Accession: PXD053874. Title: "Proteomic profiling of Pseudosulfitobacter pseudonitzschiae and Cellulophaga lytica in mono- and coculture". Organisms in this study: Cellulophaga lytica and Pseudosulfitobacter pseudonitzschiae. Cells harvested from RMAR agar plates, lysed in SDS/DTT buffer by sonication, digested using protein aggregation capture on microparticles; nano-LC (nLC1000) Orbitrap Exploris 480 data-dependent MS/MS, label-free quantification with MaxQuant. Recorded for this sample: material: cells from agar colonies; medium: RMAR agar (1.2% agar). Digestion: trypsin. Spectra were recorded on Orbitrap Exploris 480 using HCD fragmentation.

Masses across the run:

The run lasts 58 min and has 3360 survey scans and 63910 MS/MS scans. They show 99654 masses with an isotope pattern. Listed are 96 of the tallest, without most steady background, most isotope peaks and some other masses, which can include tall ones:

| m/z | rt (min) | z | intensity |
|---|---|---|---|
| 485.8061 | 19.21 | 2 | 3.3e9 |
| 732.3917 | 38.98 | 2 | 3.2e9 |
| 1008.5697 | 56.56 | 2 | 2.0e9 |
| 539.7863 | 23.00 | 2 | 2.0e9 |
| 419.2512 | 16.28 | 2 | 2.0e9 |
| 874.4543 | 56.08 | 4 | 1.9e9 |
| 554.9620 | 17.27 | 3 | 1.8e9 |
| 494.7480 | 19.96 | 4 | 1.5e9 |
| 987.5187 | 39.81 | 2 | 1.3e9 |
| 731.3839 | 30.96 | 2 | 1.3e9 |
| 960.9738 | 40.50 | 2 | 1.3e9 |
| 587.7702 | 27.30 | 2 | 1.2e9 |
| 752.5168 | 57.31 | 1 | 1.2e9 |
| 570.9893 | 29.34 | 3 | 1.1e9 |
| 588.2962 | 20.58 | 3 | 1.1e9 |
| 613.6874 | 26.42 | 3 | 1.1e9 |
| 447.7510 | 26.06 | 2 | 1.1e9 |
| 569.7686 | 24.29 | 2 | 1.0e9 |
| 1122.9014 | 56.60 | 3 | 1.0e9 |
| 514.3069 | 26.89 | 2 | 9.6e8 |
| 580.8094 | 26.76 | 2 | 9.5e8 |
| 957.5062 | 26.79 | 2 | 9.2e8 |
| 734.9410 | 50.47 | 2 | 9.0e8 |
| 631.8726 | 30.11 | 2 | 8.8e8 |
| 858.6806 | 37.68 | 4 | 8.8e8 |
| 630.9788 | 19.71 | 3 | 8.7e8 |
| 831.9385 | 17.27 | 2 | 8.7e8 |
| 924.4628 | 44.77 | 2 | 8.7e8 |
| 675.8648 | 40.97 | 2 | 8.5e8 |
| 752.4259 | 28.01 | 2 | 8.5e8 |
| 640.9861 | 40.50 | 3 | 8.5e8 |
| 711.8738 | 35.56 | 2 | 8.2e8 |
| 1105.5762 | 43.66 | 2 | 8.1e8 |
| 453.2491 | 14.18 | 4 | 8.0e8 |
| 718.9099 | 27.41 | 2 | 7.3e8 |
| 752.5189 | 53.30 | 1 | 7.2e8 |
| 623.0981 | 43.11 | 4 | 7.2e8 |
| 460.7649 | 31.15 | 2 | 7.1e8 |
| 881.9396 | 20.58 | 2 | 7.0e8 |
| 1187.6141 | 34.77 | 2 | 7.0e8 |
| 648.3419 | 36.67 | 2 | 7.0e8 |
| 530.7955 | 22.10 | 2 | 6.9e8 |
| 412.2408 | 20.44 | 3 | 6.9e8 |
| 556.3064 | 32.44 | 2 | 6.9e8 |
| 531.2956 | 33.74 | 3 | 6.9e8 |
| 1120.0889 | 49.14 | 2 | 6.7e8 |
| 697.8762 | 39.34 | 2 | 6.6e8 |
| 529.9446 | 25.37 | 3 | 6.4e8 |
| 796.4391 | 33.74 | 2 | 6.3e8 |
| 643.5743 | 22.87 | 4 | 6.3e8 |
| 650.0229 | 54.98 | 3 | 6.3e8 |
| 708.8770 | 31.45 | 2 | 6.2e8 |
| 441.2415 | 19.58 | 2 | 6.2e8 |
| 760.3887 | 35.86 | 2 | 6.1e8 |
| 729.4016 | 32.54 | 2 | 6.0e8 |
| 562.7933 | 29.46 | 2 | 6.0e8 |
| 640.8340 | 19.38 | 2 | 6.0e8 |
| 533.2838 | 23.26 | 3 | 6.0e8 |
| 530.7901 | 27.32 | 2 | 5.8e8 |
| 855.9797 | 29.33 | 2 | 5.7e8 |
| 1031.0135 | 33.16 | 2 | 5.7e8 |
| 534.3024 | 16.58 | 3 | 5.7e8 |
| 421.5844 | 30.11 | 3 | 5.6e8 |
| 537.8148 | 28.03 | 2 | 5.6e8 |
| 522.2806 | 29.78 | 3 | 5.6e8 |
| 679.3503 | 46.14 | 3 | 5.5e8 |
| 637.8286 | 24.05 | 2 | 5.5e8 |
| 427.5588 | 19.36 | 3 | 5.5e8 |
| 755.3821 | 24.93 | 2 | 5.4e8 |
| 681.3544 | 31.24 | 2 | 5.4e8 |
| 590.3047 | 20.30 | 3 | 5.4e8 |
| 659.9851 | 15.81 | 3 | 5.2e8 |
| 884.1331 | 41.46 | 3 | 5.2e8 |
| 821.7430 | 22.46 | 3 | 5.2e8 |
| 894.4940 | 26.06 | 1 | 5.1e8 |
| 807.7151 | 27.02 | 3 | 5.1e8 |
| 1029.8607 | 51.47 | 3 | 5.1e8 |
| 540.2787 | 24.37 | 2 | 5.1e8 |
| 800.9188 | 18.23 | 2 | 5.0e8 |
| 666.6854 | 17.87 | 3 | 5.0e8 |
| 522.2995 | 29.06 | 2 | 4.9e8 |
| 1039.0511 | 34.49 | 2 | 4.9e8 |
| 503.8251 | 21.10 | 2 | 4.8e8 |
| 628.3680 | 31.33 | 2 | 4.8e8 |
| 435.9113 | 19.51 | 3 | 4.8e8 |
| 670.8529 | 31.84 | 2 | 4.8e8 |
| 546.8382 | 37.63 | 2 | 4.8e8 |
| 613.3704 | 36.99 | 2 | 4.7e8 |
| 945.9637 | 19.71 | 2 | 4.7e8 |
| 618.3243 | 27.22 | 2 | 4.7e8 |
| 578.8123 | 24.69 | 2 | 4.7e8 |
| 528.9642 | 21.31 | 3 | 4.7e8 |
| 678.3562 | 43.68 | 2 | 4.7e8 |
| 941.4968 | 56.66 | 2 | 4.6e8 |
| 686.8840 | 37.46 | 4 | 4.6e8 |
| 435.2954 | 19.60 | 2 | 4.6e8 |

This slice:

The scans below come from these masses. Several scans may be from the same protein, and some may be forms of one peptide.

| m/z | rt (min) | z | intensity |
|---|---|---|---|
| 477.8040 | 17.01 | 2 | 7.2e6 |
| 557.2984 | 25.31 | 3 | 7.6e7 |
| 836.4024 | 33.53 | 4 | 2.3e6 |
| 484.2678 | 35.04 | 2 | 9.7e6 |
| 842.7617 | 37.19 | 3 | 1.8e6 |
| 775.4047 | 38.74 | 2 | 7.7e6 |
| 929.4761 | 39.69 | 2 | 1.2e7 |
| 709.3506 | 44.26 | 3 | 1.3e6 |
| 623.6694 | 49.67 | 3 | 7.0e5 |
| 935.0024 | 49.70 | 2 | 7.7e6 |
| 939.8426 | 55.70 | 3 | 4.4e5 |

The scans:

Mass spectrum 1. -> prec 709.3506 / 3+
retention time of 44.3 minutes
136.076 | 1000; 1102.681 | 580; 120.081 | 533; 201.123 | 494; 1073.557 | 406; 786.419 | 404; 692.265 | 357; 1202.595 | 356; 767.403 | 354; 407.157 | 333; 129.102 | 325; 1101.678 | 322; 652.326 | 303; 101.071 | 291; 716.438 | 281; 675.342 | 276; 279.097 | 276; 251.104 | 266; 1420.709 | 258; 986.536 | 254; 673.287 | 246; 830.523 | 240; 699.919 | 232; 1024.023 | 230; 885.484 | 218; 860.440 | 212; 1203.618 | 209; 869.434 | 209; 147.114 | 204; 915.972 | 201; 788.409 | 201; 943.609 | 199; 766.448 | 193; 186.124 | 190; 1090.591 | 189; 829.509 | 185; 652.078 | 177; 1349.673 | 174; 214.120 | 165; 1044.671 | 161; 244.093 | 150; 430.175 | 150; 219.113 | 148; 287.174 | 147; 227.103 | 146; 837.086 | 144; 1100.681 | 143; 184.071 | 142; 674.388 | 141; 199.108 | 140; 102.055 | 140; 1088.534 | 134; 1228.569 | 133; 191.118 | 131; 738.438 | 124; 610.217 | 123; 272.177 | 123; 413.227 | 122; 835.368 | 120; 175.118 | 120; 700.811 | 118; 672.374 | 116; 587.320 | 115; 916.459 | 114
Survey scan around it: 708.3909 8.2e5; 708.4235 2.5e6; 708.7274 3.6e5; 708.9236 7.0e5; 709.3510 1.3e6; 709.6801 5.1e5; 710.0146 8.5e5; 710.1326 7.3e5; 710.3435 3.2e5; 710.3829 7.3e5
Best candidate: YDQWLAFESTVNSFYKK
Probability: 99%
From: Response regulator receiver protein (Celly_2971, F0RCQ6)
Peak annotations:
136.076 | 1000 imm. Y; 1102.681 | 580 ?; 120.081 | 533 imm. F; 201.123 | 494 ?; 1073.557 | 406 y9; 786.419 | 404 y6; 692.265 | 357 ?; 1202.595 | 356 y10; 767.403 | 354 y13(2+); 407.157 | 333 b3; 129.102 | 325 y1-18; 1101.678 | 322 ?; 652.326 | 303 ?; 101.071 | 291 imm. Q; 716.438 | 281 ?; 675.342 | 276 y11(2+); 279.097 | 276 b2; 251.104 | 266 a2; 1420.709 | 258 y12; 986.536 | 254 y8; 673.287 | 246 ?; 830.523 | 240 ?; 699.919 | 232 ?; 1024.023 | 230 ?; 885.484 | 218 y7; 860.440 | 212 y14(2+); 1203.618 | 209 ?; 869.434 | 209 ?; 147.114 | 204 y1; 915.972 | 201 y15-17(2+); 788.409 | 201 ?; 943.609 | 199 ?; 766.448 | 193 ?; 186.124 | 190 ?; 1090.591 | 189 ?; 829.509 | 185 ?; 652.078 | 177 ?; 1349.673 | 174 y11; 214.120 | 165 ?; 1044.671 | 161 ?; 244.093 | 150 ?; 430.175 | 150 int. DQW; 219.113 | 148 ?; 287.174 | 147 ?; 227.103 | 146 ?; 837.086 | 144 ?; 1100.681 | 143 ?; 184.071 | 142 ?; 674.388 | 141 ?; 199.108 | 140 ?; 102.055 | 140 imm. E; 1088.534 | 134 ?; 1228.569 | 133 ?; 191.118 | 131 ?; 738.438 | 124 ?; 610.217 | 123 ?; 272.177 | 123 ?; 413.227 | 122 ?; 835.368 | 120 ?; 175.118 | 120 ?; 700.811 | 118 ?; 672.374 | 116 y5; 587.320 | 115 ?; 916.459 | 114 ?

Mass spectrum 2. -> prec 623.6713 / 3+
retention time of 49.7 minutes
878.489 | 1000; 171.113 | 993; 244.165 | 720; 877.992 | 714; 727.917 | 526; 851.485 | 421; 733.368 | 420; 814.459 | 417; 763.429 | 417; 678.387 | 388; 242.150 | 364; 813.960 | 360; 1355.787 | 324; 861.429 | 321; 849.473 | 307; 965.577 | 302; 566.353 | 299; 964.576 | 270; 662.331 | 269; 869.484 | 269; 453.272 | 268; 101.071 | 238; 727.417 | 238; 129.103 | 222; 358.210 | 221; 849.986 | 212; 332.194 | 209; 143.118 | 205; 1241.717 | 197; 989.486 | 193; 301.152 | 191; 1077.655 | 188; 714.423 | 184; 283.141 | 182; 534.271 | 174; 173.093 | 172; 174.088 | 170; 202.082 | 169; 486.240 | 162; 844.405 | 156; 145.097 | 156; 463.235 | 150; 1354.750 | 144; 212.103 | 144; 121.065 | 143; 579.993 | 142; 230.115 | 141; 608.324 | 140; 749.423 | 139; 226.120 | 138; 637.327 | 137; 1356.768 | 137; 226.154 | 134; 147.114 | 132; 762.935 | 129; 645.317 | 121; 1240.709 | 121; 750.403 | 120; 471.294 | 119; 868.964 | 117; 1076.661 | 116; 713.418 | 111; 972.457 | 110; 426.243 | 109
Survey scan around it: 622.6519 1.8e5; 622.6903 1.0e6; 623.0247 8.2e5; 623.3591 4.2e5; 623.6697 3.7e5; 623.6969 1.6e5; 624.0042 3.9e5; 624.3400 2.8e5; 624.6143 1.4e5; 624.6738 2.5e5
Best candidate: NSPLLEIIQQAQAMGQK
Probability: 99%
From: Response regulator receiver protein (Celly_2971, F0RCQ6)
Peak annotations:
878.489 | 1000 ?; 171.113 | 993 ?; 244.165 | 720 ?; 877.992 | 714 ?; 727.917 | 526 ?; 851.485 | 421 ?; 733.368 | 420 y7; 814.459 | 417 ?; 763.429 | 417 ?; 678.387 | 388 ?; 242.150 | 364 ?; 813.960 | 360 ?; 1355.787 | 324 ?; 861.429 | 321 y8; 849.473 | 307 ?; 965.577 | 302 ?; 566.353 | 299 int. PLLEI; 964.576 | 270 ?; 662.331 | 269 y6; 869.484 | 269 ?; 453.272 | 268 int. PLLE; 101.071 | 238 imm. Q; 727.417 | 238 ?; 129.103 | 222 y1-18; 358.210 | 221 ?; 849.986 | 212 ?; 332.194 | 209 y3; 143.118 | 205 ?; 1241.717 | 197 ?; 989.486 | 193 y9; 301.152 | 191 ?; 1077.655 | 188 ?; 714.423 | 184 ?; 283.141 | 182 ?; 534.271 | 174 y5; 173.093 | 172 ?; 174.088 | 170 a2; 202.082 | 169 b2; 486.240 | 162 ?; 844.405 | 156 y8-17; 145.097 | 156 ?; 463.235 | 150 y4; 1354.750 | 144 ?; 212.103 | 144 ?; 121.065 | 143 ?; 579.993 | 142 ?; 230.115 | 141 ?; 608.324 | 140 y11(2+); 749.423 | 139 b7-18; 226.120 | 138 ?; 637.327 | 137 b6-17; 1356.768 | 137 ?; 226.154 | 134 ?; 147.114 | 132 y1; 762.935 | 129 ?; 645.317 | 121 ?; 1240.709 | 121 ?; 750.403 | 120 b7-17; 471.294 | 119 ?; 868.964 | 117 y16-18(2+); 1076.661 | 116 ?; 713.418 | 111 ?; 972.457 | 110 y9-17; 426.243 | 109 ?

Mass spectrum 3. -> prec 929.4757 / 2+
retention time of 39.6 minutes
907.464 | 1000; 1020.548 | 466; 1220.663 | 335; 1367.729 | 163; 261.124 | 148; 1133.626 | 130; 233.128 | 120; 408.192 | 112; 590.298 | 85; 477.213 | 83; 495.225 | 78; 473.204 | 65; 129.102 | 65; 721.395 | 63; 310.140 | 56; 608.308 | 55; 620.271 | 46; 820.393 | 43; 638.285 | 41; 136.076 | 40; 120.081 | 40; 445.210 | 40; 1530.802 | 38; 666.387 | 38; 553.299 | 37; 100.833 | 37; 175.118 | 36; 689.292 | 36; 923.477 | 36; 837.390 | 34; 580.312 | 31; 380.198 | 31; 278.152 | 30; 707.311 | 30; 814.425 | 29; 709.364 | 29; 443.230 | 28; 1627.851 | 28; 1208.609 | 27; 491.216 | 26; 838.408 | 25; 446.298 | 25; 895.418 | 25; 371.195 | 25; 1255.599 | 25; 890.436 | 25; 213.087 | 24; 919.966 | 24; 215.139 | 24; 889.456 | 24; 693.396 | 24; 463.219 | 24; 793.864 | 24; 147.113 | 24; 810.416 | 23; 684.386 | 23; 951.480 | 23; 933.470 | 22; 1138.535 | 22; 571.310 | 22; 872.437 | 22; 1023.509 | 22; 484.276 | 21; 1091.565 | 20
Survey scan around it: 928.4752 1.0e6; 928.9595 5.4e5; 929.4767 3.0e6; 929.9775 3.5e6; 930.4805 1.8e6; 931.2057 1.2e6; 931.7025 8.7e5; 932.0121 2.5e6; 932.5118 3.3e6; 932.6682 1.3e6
Best candidate: ETPYFSILPTATQYAR
Probability: 99%
From: Response regulator receiver protein (Celly_2971, F0RCQ6)
Peak annotations:
907.464 | 1000 y8; 1020.548 | 466 y9; 1220.663 | 335 y11; 1367.729 | 163 y12; 261.124 | 148 int. PY; 1133.626 | 130 y10; 233.128 | 120 int. PY-28; 408.192 | 112 int. PYF; 590.298 | 85 ?; 477.213 | 83 ?; 495.225 | 78 int. PYFS; 473.204 | 65 b4-18; 129.102 | 65 ?; 721.395 | 63 int. PYFSIL; 310.140 | 56 b3-18; 608.308 | 55 int. PYFSI; 620.271 | 46 b5-18; 820.393 | 43 b7-18; 638.285 | 41 b5; 136.076 | 40 imm. Y; 120.081 | 40 imm. F; 445.210 | 40 ?; 1530.802 | 38 y13; 666.387 | 38 ?; 553.299 | 37 ?; 100.833 | 37 ?; 175.118 | 36 y1; 689.292 | 36 ?; 923.477 | 36 ?; 837.390 | 34 ?; 580.312 | 31 ?; 380.198 | 31 ?; 278.152 | 30 ?; 707.311 | 30 b6-18; 814.425 | 29 y14(2+); 709.364 | 29 y6; 443.230 | 28 ?; 1627.851 | 28 y14; 1208.609 | 27 ?; 491.216 | 26 b4; 838.408 | 25 b7; 446.298 | 25 ?; 895.418 | 25 ?; 371.195 | 25 int. PTAT; 1255.599 | 25 ?; 890.436 | 25 y8-17; 213.087 | 24 b2-18; 919.966 | 24 ?; 215.139 | 24 ?; 889.456 | 24 y8-18; 693.396 | 24 ?; 463.219 | 24 a4; 793.864 | 24 ?; 147.113 | 24 ?; 810.416 | 23 y7; 684.386 | 23 ?; 951.480 | 23 b8; 933.470 | 22 b8-18; 1138.535 | 22 ?; 571.310 | 22 ?; 872.437 | 22 ?; 1023.509 | 22 ?; 484.276 | 21 ?; 1091.565 | 20 ?

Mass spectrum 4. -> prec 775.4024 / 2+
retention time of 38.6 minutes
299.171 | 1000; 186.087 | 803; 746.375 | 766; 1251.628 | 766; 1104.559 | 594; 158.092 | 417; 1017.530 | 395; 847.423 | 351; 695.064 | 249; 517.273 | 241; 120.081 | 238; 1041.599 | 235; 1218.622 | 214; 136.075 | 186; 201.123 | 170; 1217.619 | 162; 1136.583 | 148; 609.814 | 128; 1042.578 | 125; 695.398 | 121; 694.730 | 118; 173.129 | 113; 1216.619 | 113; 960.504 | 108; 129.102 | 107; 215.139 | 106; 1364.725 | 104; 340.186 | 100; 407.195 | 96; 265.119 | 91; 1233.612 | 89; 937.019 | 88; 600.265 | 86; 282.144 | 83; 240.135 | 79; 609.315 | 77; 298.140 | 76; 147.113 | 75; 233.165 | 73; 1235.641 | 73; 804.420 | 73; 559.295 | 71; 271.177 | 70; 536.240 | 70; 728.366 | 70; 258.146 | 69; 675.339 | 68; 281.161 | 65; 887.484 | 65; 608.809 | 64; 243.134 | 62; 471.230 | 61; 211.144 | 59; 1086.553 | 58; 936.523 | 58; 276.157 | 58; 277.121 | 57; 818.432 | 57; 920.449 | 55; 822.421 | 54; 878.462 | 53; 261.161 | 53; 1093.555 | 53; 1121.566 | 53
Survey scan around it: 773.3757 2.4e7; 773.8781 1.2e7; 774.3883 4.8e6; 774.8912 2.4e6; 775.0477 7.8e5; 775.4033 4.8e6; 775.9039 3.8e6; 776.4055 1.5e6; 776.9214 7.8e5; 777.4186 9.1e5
Best candidate: NAIFSGLTPLEMEK
Probability: 99%
From: Response regulator receiver protein (Celly_2971, F0RCQ6)
Peak annotations:
299.171 | 1000 b3; 186.087 | 803 b2; 746.375 | 766 y6; 1251.628 | 766 y11; 1104.559 | 594 y10; 158.092 | 417 a2; 1017.530 | 395 y9; 847.423 | 351 y7; 695.064 | 249 ?; 517.273 | 241 ?; 120.081 | 238 imm. F; 1041.599 | 235 ?; 1218.622 | 214 ?; 136.075 | 186 ?; 201.123 | 170 ?; 1217.619 | 162 ?; 1136.583 | 148 ?; 609.814 | 128 ?; 1042.578 | 125 ?; 695.398 | 121 ?; 694.730 | 118 ?; 173.129 | 113 ?; 1216.619 | 113 ?; 960.504 | 108 y8; 129.102 | 107 y1-18; 215.139 | 106 int. LT; 1364.725 | 104 y12; 340.186 | 100 int. PLE; 407.195 | 96 y3; 265.119 | 91 ?; 1233.612 | 89 y11-18; 937.019 | 88 ?; 600.265 | 86 ?; 282.144 | 83 b3-17; 240.135 | 79 ?; 609.315 | 77 ?; 298.140 | 76 ?; 147.113 | 75 y1; 233.165 | 73 int. IF-28; 1235.641 | 73 ?; 804.420 | 73 b8; 559.295 | 71 ?; 271.177 | 70 a3; 536.240 | 70 y4; 728.366 | 70 y6-18; 258.146 | 69 y2-18; 675.339 | 68 ?; 281.161 | 65 b3-18; 887.484 | 65 ?; 608.809 | 64 ?; 243.134 | 62 int. LE; 471.230 | 61 int. PLEM; 211.144 | 59 int. PL; 1086.553 | 58 y10-18; 936.523 | 58 ?; 276.157 | 58 y2; 277.121 | 57 ?; 818.432 | 57 ?; 920.449 | 55 ?; 822.421 | 54 ?; 878.462 | 53 ?; 261.161 | 53 int. IF; 1093.555 | 53 ?; 1121.566 | 53 ?

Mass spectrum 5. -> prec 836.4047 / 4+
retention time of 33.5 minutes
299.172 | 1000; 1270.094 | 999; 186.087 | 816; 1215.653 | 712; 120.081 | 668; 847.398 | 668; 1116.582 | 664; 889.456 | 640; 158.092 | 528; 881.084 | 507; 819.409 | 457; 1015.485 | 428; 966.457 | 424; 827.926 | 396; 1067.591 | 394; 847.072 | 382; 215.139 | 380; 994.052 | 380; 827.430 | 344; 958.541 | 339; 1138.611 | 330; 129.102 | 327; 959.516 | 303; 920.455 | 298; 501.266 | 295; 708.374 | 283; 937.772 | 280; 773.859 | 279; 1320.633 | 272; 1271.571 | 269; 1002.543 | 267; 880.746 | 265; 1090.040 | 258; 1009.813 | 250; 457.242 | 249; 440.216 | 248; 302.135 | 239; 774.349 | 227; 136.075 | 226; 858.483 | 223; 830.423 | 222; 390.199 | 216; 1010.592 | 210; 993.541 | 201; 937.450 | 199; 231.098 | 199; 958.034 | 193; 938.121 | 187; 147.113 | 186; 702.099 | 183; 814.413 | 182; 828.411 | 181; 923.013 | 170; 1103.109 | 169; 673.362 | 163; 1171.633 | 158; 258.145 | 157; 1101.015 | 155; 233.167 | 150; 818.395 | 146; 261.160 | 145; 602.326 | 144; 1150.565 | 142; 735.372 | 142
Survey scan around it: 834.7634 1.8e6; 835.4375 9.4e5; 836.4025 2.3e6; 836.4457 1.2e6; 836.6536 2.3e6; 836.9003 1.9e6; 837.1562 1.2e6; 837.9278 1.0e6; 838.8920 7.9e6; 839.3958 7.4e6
Compared with scan 4, this peptide measures about 1792.80 Da heavier. The peaks in common include scan 4's b2, b3 and y1.
Best candidate: NAIFSGLTPLEMEKQHPNWWKNDTDEGGK
Probability: 90%
From: Response regulator receiver protein (Celly_2971, F0RCQ6)
Peak annotations:
299.172 | 1000 b3; 1270.094 | 999 y21(2+); 186.087 | 816 b2; 1215.653 | 712 ?; 120.081 | 668 imm. F; 847.398 | 668 ?; 1116.582 | 664 ?; 889.456 | 640 ?; 158.092 | 528 a2; 881.084 | 507 y22(3+)+i; 819.409 | 457 ?; 1015.485 | 428 y26(3+); 966.457 | 424 y25(3+); 827.926 | 396 ?; 1067.591 | 394 ?; 847.072 | 382 y21(3+); 215.139 | 380 ?; 994.052 | 380 ?; 827.430 | 344 ?; 958.541 | 339 ?; 1138.611 | 330 ?; 129.102 | 327 y1-18; 959.516 | 303 ?; 920.455 | 298 ?; 501.266 | 295 int. WWK; 708.374 | 283 ?; 937.772 | 280 ?; 773.859 | 279 y13(2+); 1320.633 | 272 y22(2+); 1271.571 | 269 ?; 1002.543 | 267 ?; 880.746 | 265 y22(3+); 1090.040 | 258 ?; 1009.813 | 250 ?; 457.242 | 249 ?; 440.216 | 248 ?; 302.135 | 239 ?; 774.349 | 227 ?; 136.075 | 226 ?; 858.483 | 223 ?; 830.423 | 222 b15(2+); 390.199 | 216 y4; 1010.592 | 210 ?; 993.541 | 201 ?; 937.450 | 199 y24(3+); 231.098 | 199 ?; 958.034 | 193 ?; 938.121 | 187 ?; 147.113 | 186 y1; 702.099 | 183 ?; 814.413 | 182 ?; 828.411 | 181 ?; 923.013 | 170 ?; 1103.109 | 169 ?; 673.362 | 163 ?; 1171.633 | 158 ?; 258.145 | 157 int. SGL; 1101.015 | 155 ?; 233.167 | 150 ?; 818.395 | 146 ?; 261.160 | 145 y3; 602.326 | 144 ?; 1150.565 | 142 ?; 735.372 | 142 ?

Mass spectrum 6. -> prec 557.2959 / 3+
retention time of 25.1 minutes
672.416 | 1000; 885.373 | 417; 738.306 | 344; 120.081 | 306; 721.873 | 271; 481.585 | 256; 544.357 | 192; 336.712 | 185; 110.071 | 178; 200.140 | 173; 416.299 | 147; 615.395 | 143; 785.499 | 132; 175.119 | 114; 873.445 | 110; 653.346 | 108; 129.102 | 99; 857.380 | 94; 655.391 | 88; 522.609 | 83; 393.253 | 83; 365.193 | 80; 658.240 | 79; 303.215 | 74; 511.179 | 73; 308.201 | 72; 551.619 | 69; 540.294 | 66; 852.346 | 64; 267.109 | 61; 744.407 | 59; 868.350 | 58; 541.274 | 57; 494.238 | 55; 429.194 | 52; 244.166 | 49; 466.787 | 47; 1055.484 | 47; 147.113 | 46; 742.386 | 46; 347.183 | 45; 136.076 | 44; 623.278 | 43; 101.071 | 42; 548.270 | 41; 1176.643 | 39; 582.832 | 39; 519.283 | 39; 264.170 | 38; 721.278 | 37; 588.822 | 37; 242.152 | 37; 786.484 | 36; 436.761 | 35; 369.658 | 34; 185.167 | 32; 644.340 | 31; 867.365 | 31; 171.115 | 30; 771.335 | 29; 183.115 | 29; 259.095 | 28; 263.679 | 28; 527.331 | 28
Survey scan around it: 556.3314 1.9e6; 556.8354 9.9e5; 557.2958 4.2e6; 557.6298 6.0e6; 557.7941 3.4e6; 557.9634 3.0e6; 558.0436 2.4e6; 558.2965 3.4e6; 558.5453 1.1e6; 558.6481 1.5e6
Best candidate: NLHEEDFLGAQLKR
Probability: 99%
From: Response regulator receiver protein (Celly_2971, F0RCQ6)
Peak annotations:
672.416 | 1000 y6; 885.373 | 417 b7; 738.306 | 344 b6; 120.081 | 306 imm. F; 721.873 | 271 y12(2+); 481.585 | 256 y12(3+); 544.357 | 192 y4; 336.712 | 185 y6(2+); 110.071 | 178 imm. H; 200.140 | 173 a2; 416.299 | 147 y3; 615.395 | 143 y5; 785.499 | 132 y7; 175.119 | 114 y1; 873.445 | 110 ?; 653.346 | 108 y11(2+); 129.102 | 99 ?; 857.380 | 94 a7; 655.391 | 88 y6-17; 522.609 | 83 ?; 393.253 | 83 y7(2+); 365.193 | 80 b3; 658.240 | 79 ?; 303.215 | 74 y2; 511.179 | 73 int. HEED; 308.201 | 72 y5(2+); 551.619 | 69 precursor-17(3+); 540.294 | 66 ?; 852.346 | 64 ?; 267.109 | 61 int. HE; 744.407 | 59 ?; 868.350 | 58 b7-17; 541.274 | 57 ?; 494.238 | 55 b4; 429.194 | 52 ?; 244.166 | 49 ?; 466.787 | 47 y8(2+); 1055.484 | 47 b9; 147.113 | 46 ?; 742.386 | 46 ?; 347.183 | 45 b3-18; 136.076 | 44 ?; 623.278 | 43 b5; 101.071 | 42 imm. Q; 548.270 | 41 ?; 1176.643 | 39 y10; 582.832 | 39 ?; 519.283 | 39 y13(3+); 264.170 | 38 y4-17(2+); 721.278 | 37 b6-17; 588.822 | 37 y10(2+); 242.152 | 37 int. QL; 786.484 | 36 ?; 436.761 | 35 ?; 369.658 | 34 b6(2+); 185.167 | 32 ?; 644.340 | 31 y11-18(2+); 867.365 | 31 b7-18; 171.115 | 30 int. LG; 771.335 | 29 ?; 183.115 | 29 ?; 259.095 | 28 int. EE; 263.679 | 28 ?; 527.331 | 28 y4-17

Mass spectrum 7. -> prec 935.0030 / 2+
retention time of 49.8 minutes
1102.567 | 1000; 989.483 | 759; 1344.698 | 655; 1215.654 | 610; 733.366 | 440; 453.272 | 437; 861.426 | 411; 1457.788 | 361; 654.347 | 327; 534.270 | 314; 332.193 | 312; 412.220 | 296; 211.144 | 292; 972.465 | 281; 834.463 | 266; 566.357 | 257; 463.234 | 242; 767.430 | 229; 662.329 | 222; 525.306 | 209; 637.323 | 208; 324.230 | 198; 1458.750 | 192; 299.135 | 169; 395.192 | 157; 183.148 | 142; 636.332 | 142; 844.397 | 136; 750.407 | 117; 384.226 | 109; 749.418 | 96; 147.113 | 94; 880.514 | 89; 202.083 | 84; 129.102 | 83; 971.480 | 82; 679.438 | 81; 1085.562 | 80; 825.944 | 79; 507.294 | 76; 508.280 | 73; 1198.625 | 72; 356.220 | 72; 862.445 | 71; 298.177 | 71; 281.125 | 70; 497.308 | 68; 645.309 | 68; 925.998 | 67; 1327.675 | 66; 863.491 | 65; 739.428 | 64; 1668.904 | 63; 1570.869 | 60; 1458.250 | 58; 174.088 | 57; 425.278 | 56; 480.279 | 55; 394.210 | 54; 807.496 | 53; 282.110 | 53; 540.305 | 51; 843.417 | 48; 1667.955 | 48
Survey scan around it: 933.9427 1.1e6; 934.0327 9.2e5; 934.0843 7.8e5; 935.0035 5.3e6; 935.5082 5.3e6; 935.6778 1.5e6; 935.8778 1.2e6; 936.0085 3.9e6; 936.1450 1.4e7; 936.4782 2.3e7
Same neutral mass as scan 2, in a different charge state and at about the same time. Shared peaks include scan 2's y1, y3, y4, y5, y6, y7, y8 and y9.
Best candidate: NSPLLEIIQQAQAMGQK
Probability: 99%
From: Response regulator receiver protein (Celly_2971, F0RCQ6)
Peak annotations:
1102.567 | 1000 y10; 989.483 | 759 y9; 1344.698 | 655 y12; 1215.654 | 610 y11; 733.366 | 440 y7; 453.272 | 437 int. PLLE; 861.426 | 411 y8; 1457.788 | 361 y13; 654.347 | 327 b6; 534.270 | 314 y5; 332.193 | 312 y3; 412.220 | 296 b4; 211.144 | 292 int. PL; 972.465 | 281 y9-17; 834.463 | 266 y15(2+); 566.357 | 257 int. PLLEI; 463.234 | 242 y4; 767.430 | 229 b7; 662.329 | 222 y6; 525.306 | 209 b5; 637.323 | 208 b6-17; 324.230 | 198 int. PLL; 1458.750 | 192 ?; 299.135 | 169 b3; 395.192 | 157 b4-17; 183.148 | 142 int. PL-28; 636.332 | 142 b6-18; 844.397 | 136 y8-17; 750.407 | 117 b7-17; 384.226 | 109 a4; 749.418 | 96 b7-18; 147.113 | 94 y1; 880.514 | 89 b8; 202.083 | 84 b2; 129.102 | 83 y1-18; 971.480 | 82 ?; 679.438 | 81 int. PLLEII; 1085.562 | 80 ?; 825.944 | 79 y15-17(2+); 507.294 | 76 b5-18; 508.280 | 73 b5-17; 1198.625 | 72 y11-17; 356.220 | 72 int. LLE; 862.445 | 71 ?; 298.177 | 71 int. SPL; 281.125 | 70 b3-18; 497.308 | 68 a5; 645.309 | 68 y6-17; 925.998 | 67 precursor-18(2+); 1327.675 | 66 y12-17; 863.491 | 65 b8-17; 739.428 | 64 ?; 1668.904 | 63 ?; 1570.869 | 60 y14; 1458.250 | 58 ?; 174.088 | 57 a2; 425.278 | 56 ?; 480.279 | 55 ?; 394.210 | 54 b4-18; 807.496 | 53 ?; 282.110 | 53 b3-17; 540.305 | 51 ?; 843.417 | 48 ?; 1667.955 | 48 ?

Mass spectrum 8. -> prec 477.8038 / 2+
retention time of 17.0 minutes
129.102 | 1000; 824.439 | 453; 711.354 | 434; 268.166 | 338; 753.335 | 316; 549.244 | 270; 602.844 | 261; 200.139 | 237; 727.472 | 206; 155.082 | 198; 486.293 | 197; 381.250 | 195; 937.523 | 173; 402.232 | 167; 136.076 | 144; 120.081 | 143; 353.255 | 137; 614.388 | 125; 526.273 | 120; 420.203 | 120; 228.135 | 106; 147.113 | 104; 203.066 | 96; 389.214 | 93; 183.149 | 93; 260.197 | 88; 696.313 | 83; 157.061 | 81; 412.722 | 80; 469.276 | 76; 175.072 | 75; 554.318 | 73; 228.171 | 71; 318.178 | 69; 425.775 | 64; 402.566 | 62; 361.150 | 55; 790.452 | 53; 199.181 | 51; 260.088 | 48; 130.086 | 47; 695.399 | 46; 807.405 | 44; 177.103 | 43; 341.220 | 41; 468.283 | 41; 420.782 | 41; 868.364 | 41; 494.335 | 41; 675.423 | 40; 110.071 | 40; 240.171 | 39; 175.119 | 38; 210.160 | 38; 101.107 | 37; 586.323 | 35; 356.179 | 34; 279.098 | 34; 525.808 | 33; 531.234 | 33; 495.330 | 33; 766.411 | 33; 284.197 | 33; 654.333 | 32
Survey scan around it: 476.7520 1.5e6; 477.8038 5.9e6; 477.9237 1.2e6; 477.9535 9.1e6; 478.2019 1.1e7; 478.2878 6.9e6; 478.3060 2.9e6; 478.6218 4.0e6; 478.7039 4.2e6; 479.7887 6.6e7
Best candidate: NLIKPELK
Probability: 99%
From: Response regulator receiver protein (Celly_2971, F0RCQ6)
Peak annotations:
129.102 | 1000 y1-18; 824.439 | 453 ?; 711.354 | 434 ?; 268.166 | 338 ?; 753.335 | 316 ?; 549.244 | 270 ?; 602.844 | 261 ?; 200.139 | 237 a2; 727.472 | 206 y6; 155.082 | 198 ?; 486.293 | 197 y4; 381.250 | 195 ?; 937.523 | 173 ?; 402.232 | 167 ?; 136.076 | 144 ?; 120.081 | 143 ?; 353.255 | 137 ?; 614.388 | 125 y5; 526.273 | 120 ?; 420.203 | 120 ?; 228.135 | 106 b2; 147.113 | 104 y1; 203.066 | 96 ?; 389.214 | 93 ?; 183.149 | 93 ?; 260.197 | 88 y2; 696.313 | 83 ?; 157.061 | 81 ?; 412.722 | 80 ?; 469.276 | 76 ?; 175.072 | 75 ?; 554.318 | 73 ?; 228.171 | 71 ?; 318.178 | 69 ?; 425.775 | 64 ?; 402.566 | 62 ?; 361.150 | 55 ?; 790.452 | 53 ?; 199.181 | 51 ?; 260.088 | 48 ?; 130.086 | 47 y1-17; 695.399 | 46 ?; 807.405 | 44 ?; 177.103 | 43 ?; 341.220 | 41 b3; 468.283 | 41 y4-18; 420.782 | 41 y7(2+); 868.364 | 41 ?; 494.335 | 41 ?; 675.423 | 40 ?; 110.071 | 40 ?; 240.171 | 39 ?; 175.119 | 38 ?; 210.160 | 38 ?; 101.107 | 37 imm. K; 586.323 | 35 ?; 356.179 | 34 ?; 279.098 | 34 ?; 525.808 | 33 ?; 531.234 | 33 ?; 495.330 | 33 ?; 766.411 | 33 ?; 284.197 | 33 ?; 654.333 | 32 ?
Likely interfering peptide: KVPGLIIGQHAGGGK, 3+, precursor 477.95. Ions: 228.171 is b2, 318.178 is y4, 389.214 is y5, 495.330 is b5, 526.273 is y6, 654.333 is y7, 711.354 is y8, 824.439 is y9, 937.523 is y10

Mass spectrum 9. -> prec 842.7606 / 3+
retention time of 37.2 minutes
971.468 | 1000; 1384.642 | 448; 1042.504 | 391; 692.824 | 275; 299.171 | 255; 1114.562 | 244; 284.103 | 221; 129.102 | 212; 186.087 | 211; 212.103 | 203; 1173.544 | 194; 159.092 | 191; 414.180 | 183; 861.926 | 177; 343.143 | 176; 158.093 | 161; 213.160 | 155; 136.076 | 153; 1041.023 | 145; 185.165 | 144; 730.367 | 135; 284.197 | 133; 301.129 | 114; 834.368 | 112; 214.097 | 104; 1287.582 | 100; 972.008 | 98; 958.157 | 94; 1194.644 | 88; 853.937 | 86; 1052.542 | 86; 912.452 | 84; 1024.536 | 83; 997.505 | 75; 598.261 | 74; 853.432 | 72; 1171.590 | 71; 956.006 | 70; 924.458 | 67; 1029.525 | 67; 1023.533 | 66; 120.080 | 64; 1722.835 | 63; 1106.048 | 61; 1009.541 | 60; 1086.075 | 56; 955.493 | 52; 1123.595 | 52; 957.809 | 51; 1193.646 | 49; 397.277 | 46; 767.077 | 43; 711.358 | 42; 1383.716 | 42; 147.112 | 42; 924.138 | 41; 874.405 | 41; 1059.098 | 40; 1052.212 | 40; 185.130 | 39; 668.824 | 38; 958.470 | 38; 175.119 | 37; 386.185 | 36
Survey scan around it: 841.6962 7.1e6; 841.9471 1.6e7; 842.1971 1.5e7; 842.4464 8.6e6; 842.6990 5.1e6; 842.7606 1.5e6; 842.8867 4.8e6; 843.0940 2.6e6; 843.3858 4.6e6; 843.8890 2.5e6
Relative to scan 5, the neutral mass is about 816.33 Da lighter. Shared peaks include scan 5's b2, b3 and y1. Moved by the same mass, divided by the ion's charge: scan 5's y21(2+) to 861.926 (y13(2+) here), y22(2+) to 912.452 (y14(2+) here).
Best candidate: NAIFSGLTPLEMEKQHPNWWK
Probability: 90%
From: Response regulator receiver protein (Celly_2971, F0RCQ6)
Peak annotations:
971.468 | 1000 ?; 1384.642 | 448 ?; 1042.504 | 391 ?; 692.824 | 275 ?; 299.171 | 255 b3; 1114.562 | 244 y18(2+); 284.103 | 221 ?; 129.102 | 212 y1-18; 186.087 | 211 b2; 212.103 | 203 ?; 1173.544 | 194 ?; 159.092 | 191 imm. W; 414.180 | 183 ?; 861.926 | 177 y13(2+); 343.143 | 176 ?; 158.093 | 161 a2; 213.160 | 155 ?; 136.076 | 153 ?; 1041.023 | 145 y17(2+); 185.165 | 144 ?; 730.367 | 135 y5; 284.197 | 133 ?; 301.129 | 114 ?; 834.368 | 112 ?; 214.097 | 104 ?; 1287.582 | 100 ?; 972.008 | 98 ?; 958.157 | 94 ?; 1194.644 | 88 ?; 853.937 | 86 ?; 1052.542 | 86 ?; 912.452 | 84 y14(2+); 1024.536 | 83 ?; 997.505 | 75 y16(2+); 598.261 | 74 ?; 853.432 | 72 ?; 1171.590 | 71 ?; 956.006 | 70 ?; 924.458 | 67 ?; 1029.525 | 67 ?; 1023.533 | 66 ?; 120.080 | 64 imm. F; 1722.835 | 63 y13; 1106.048 | 61 y18-17(2+); 1009.541 | 60 ?; 1086.075 | 56 ?; 955.493 | 52 ?; 1123.595 | 52 y8; 957.809 | 51 ?; 1193.646 | 49 ?; 397.277 | 46 ?; 767.077 | 43 ?; 711.358 | 42 ?; 1383.716 | 42 ?; 147.112 | 42 y1; 924.138 | 41 ?; 874.405 | 41 ?; 1059.098 | 40 ?; 1052.212 | 40 ?; 185.130 | 39 ?; 668.824 | 38 ?; 958.470 | 38 ?; 175.119 | 37 ?; 386.185 | 36 ?
Likely interfering peptide: WNPNMAPYIYMER, 2+, precursor 842.89. Ions: 175.119 is y1, 301.129 is b2, 971.468 is y7, 1042.504 is y8, 1173.544 is y9, 1287.582 is y10, 1384.642 is y11

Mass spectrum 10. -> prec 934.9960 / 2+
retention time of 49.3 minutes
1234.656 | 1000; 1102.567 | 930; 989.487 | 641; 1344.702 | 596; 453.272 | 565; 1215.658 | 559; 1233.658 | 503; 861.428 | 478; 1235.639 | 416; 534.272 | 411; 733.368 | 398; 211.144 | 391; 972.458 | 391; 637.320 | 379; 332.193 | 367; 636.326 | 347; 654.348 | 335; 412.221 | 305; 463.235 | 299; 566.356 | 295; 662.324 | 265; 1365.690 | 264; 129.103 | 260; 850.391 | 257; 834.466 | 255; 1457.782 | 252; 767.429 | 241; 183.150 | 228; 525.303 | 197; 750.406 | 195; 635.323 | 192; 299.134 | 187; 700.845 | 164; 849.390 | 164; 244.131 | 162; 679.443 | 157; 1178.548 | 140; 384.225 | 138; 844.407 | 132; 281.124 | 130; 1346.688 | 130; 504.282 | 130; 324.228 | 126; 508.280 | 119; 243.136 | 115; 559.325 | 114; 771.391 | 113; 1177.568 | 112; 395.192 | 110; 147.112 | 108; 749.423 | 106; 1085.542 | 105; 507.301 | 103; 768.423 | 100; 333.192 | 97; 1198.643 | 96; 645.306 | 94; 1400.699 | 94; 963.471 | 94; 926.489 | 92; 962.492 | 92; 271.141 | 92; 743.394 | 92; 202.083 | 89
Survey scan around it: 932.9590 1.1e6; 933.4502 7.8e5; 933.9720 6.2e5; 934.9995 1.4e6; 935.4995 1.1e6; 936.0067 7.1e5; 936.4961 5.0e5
The same precursor as scan 7 and at about the same time. The peaks in common include that scan's y7, y8, y9, y10, y11, y12, y13 and y15(2+).
Best candidate: NSPLLEIIQQAQAMGQK
Probability: 90%
From: Response regulator receiver protein (Celly_2971, F0RCQ6)
Peak annotations:
1234.656 | 1000 ?; 1102.567 | 930 y10; 989.487 | 641 y9; 1344.702 | 596 y12; 453.272 | 565 int. PLLE; 1215.658 | 559 y11; 1233.658 | 503 ?; 861.428 | 478 y8; 1235.639 | 416 ?; 534.272 | 411 y5; 733.368 | 398 y7; 211.144 | 391 int. PL; 972.458 | 391 y9-17; 637.320 | 379 b6-17; 332.193 | 367 y3; 636.326 | 347 b6-18; 654.348 | 335 b6; 412.221 | 305 b4; 463.235 | 299 y4; 566.356 | 295 int. PLLEI; 662.324 | 265 y6; 1365.690 | 264 ?; 129.103 | 260 y1-18; 850.391 | 257 ?; 834.466 | 255 y15(2+); 1457.782 | 252 y13; 767.429 | 241 b7; 183.150 | 228 int. PL-28; 525.303 | 197 b5; 750.406 | 195 b7-17; 635.323 | 192 ?; 299.134 | 187 b3; 700.845 | 164 ?; 849.390 | 164 ?; 244.131 | 162 ?; 679.443 | 157 int. PLLEII; 1178.548 | 140 ?; 384.225 | 138 a4; 844.407 | 132 y8-17; 281.124 | 130 b3-18; 1346.688 | 130 ?; 504.282 | 130 ?; 324.228 | 126 int. PLL; 508.280 | 119 b5-17; 243.136 | 115 int. LE; 559.325 | 114 ?; 771.391 | 113 ?; 1177.568 | 112 ?; 395.192 | 110 b4-17; 147.112 | 108 y1; 749.423 | 106 b7-18; 1085.542 | 105 y10-17; 507.301 | 103 b5-18; 768.423 | 100 ?; 333.192 | 97 ?; 1198.643 | 96 y11-17; 645.306 | 94 y6-17; 1400.699 | 94 ?; 963.471 | 94 ?; 926.489 | 92 precursor-17(2+); 962.492 | 92 ?; 271.141 | 92 a3; 743.394 | 92 ?; 202.083 | 89 b2

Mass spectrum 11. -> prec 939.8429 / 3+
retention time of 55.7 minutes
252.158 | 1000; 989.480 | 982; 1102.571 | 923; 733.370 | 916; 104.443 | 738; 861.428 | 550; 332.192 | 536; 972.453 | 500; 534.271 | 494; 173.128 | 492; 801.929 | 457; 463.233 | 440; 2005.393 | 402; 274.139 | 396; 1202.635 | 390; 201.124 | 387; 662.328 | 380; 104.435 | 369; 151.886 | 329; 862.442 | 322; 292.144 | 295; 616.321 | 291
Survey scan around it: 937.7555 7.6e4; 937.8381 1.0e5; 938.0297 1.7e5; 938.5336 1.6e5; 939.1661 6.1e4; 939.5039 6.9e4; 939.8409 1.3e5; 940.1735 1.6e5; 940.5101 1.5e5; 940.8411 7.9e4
Against scan 2, the neutral mass is about 948.51 Da heavier. Shared peaks include scan 2's y3, y4, y5, y6, y7, y8 and y9.
Best candidate: SLTVSWFKNSPLLEIIQQAQAMGQK
Probability: 90%
From: Response regulator receiver protein (Celly_2971, F0RCQ6)
Peak annotations:
252.158 | 1000 ?; 989.480 | 982 y9; 1102.571 | 923 y10; 733.370 | 916 y7; 104.443 | 738 ?; 861.428 | 550 y8; 332.192 | 536 y3; 972.453 | 500 y9-17; 534.271 | 494 y5; 173.128 | 492 a2; 801.929 | 457 b14(2+); 463.233 | 440 y4; 2005.393 | 402 ?; 274.139 | 396 ?; 1202.635 | 390 ?; 201.124 | 387 b2; 662.328 | 380 y6; 104.435 | 369 ?; 151.886 | 329 ?; 862.442 | 322 ?; 292.144 | 295 ?; 616.321 | 291 ?

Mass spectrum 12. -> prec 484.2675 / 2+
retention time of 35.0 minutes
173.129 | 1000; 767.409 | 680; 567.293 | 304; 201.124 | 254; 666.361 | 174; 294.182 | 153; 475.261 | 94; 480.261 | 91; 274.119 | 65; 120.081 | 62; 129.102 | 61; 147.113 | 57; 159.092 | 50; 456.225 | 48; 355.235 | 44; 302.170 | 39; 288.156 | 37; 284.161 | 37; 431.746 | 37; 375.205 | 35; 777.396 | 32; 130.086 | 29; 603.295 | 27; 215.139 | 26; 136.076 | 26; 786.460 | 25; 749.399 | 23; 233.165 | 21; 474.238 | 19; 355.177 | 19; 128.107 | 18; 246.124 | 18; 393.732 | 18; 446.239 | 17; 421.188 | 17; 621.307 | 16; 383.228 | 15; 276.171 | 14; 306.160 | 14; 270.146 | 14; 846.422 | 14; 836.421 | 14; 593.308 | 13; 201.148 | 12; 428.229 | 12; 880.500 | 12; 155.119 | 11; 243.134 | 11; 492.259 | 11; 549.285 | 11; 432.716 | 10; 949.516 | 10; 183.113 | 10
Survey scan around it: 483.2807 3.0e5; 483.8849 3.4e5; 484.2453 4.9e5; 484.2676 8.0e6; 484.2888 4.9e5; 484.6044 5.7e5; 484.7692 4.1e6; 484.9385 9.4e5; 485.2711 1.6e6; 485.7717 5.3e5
Best candidate: SLTVSWFK
Probability: 99%
From: Response regulator receiver protein (Celly_2971, F0RCQ6)
Peak annotations:
173.129 | 1000 a2; 767.409 | 680 y6; 567.293 | 304 y4; 201.124 | 254 b2; 666.361 | 174 y5; 294.182 | 153 y2; 475.261 | 94 precursor-18(2+); 480.261 | 91 y3; 274.119 | 65 int. SW; 120.081 | 62 imm. F; 129.102 | 61 y1-18; 147.113 | 57 y1; 159.092 | 50 imm. W; 456.225 | 48 ?; 355.235 | 44 ?; 302.170 | 39 b3; 288.156 | 37 int. TVS; 284.161 | 37 b3-18; 431.746 | 37 y7-18(2+); 375.205 | 35 y6-18(2+); 777.396 | 32 ?; 130.086 | 29 y1-17; 603.295 | 27 ?; 215.139 | 26 int. LT; 136.076 | 26 ?; 786.460 | 25 ?; 749.399 | 23 y6-18; 233.165 | 21 ?; 474.238 | 19 int. TVSW; 355.177 | 19 ?; 128.107 | 18 ?; 246.124 | 18 int. SW-28; 393.732 | 18 ?; 446.239 | 17 ?; 421.188 | 17 int. SWF; 621.307 | 16 ?; 383.228 | 15 b4-18; 276.171 | 14 y2-18; 306.160 | 14 ?; 270.146 | 14 int. TVS-18; 846.422 | 14 ?; 836.421 | 14 ?; 593.308 | 13 ?; 201.148 | 12 ?; 428.229 | 12 ?; 880.500 | 12 y7; 155.119 | 11 ?; 243.134 | 11 ?; 492.259 | 11 ?; 549.285 | 11 y4-18; 432.716 | 10 ?; 949.516 | 10 ?; 183.113 | 10 b2-18

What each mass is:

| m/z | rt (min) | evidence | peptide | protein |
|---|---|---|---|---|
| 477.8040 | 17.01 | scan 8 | NLIKPELK | Response regulator receiver protein (F0RCQ6) |
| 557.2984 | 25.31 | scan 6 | NLHEEDFLGAQLKR | Response regulator receiver protein (F0RCQ6) |
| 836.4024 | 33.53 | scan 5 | NAIFSGLTPLEMEKQHPNWWKNDTDEGGK | Response regulator receiver protein (F0RCQ6) |
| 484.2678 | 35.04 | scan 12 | SLTVSWFK | Response regulator receiver protein (F0RCQ6) |
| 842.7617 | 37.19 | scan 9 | NAIFSGLTPLEMEKQHPNWWK | Response regulator receiver protein (F0RCQ6) |
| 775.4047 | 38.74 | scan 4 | NAIFSGLTPLEMEK | Response regulator receiver protein (F0RCQ6) |
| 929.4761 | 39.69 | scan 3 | ETPYFSILPTATQYAR | Response regulator receiver protein (F0RCQ6) |
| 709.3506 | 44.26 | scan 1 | YDQWLAFESTVNSFYKK | Response regulator receiver protein (F0RCQ6) |
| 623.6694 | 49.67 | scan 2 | NSPLLEIIQQAQAMGQK | Response regulator receiver protein (F0RCQ6) |
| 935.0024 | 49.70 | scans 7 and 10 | NSPLLEIIQQAQAMGQK | Response regulator receiver protein (F0RCQ6) |
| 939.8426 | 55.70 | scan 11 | SLTVSWFKNSPLLEIIQQAQAMGQK | Response regulator receiver protein (F0RCQ6) |

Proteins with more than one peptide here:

- Scans 1, 2, 3, 4, 5, 6, 7, 8, 9, 10, 11 and 12: 10 peptides of Response regulator receiver protein (Celly_2971, F0RCQ6). These scans cover residues 217-224, 238-254, 257-315 and 381-405 of its 514 residues.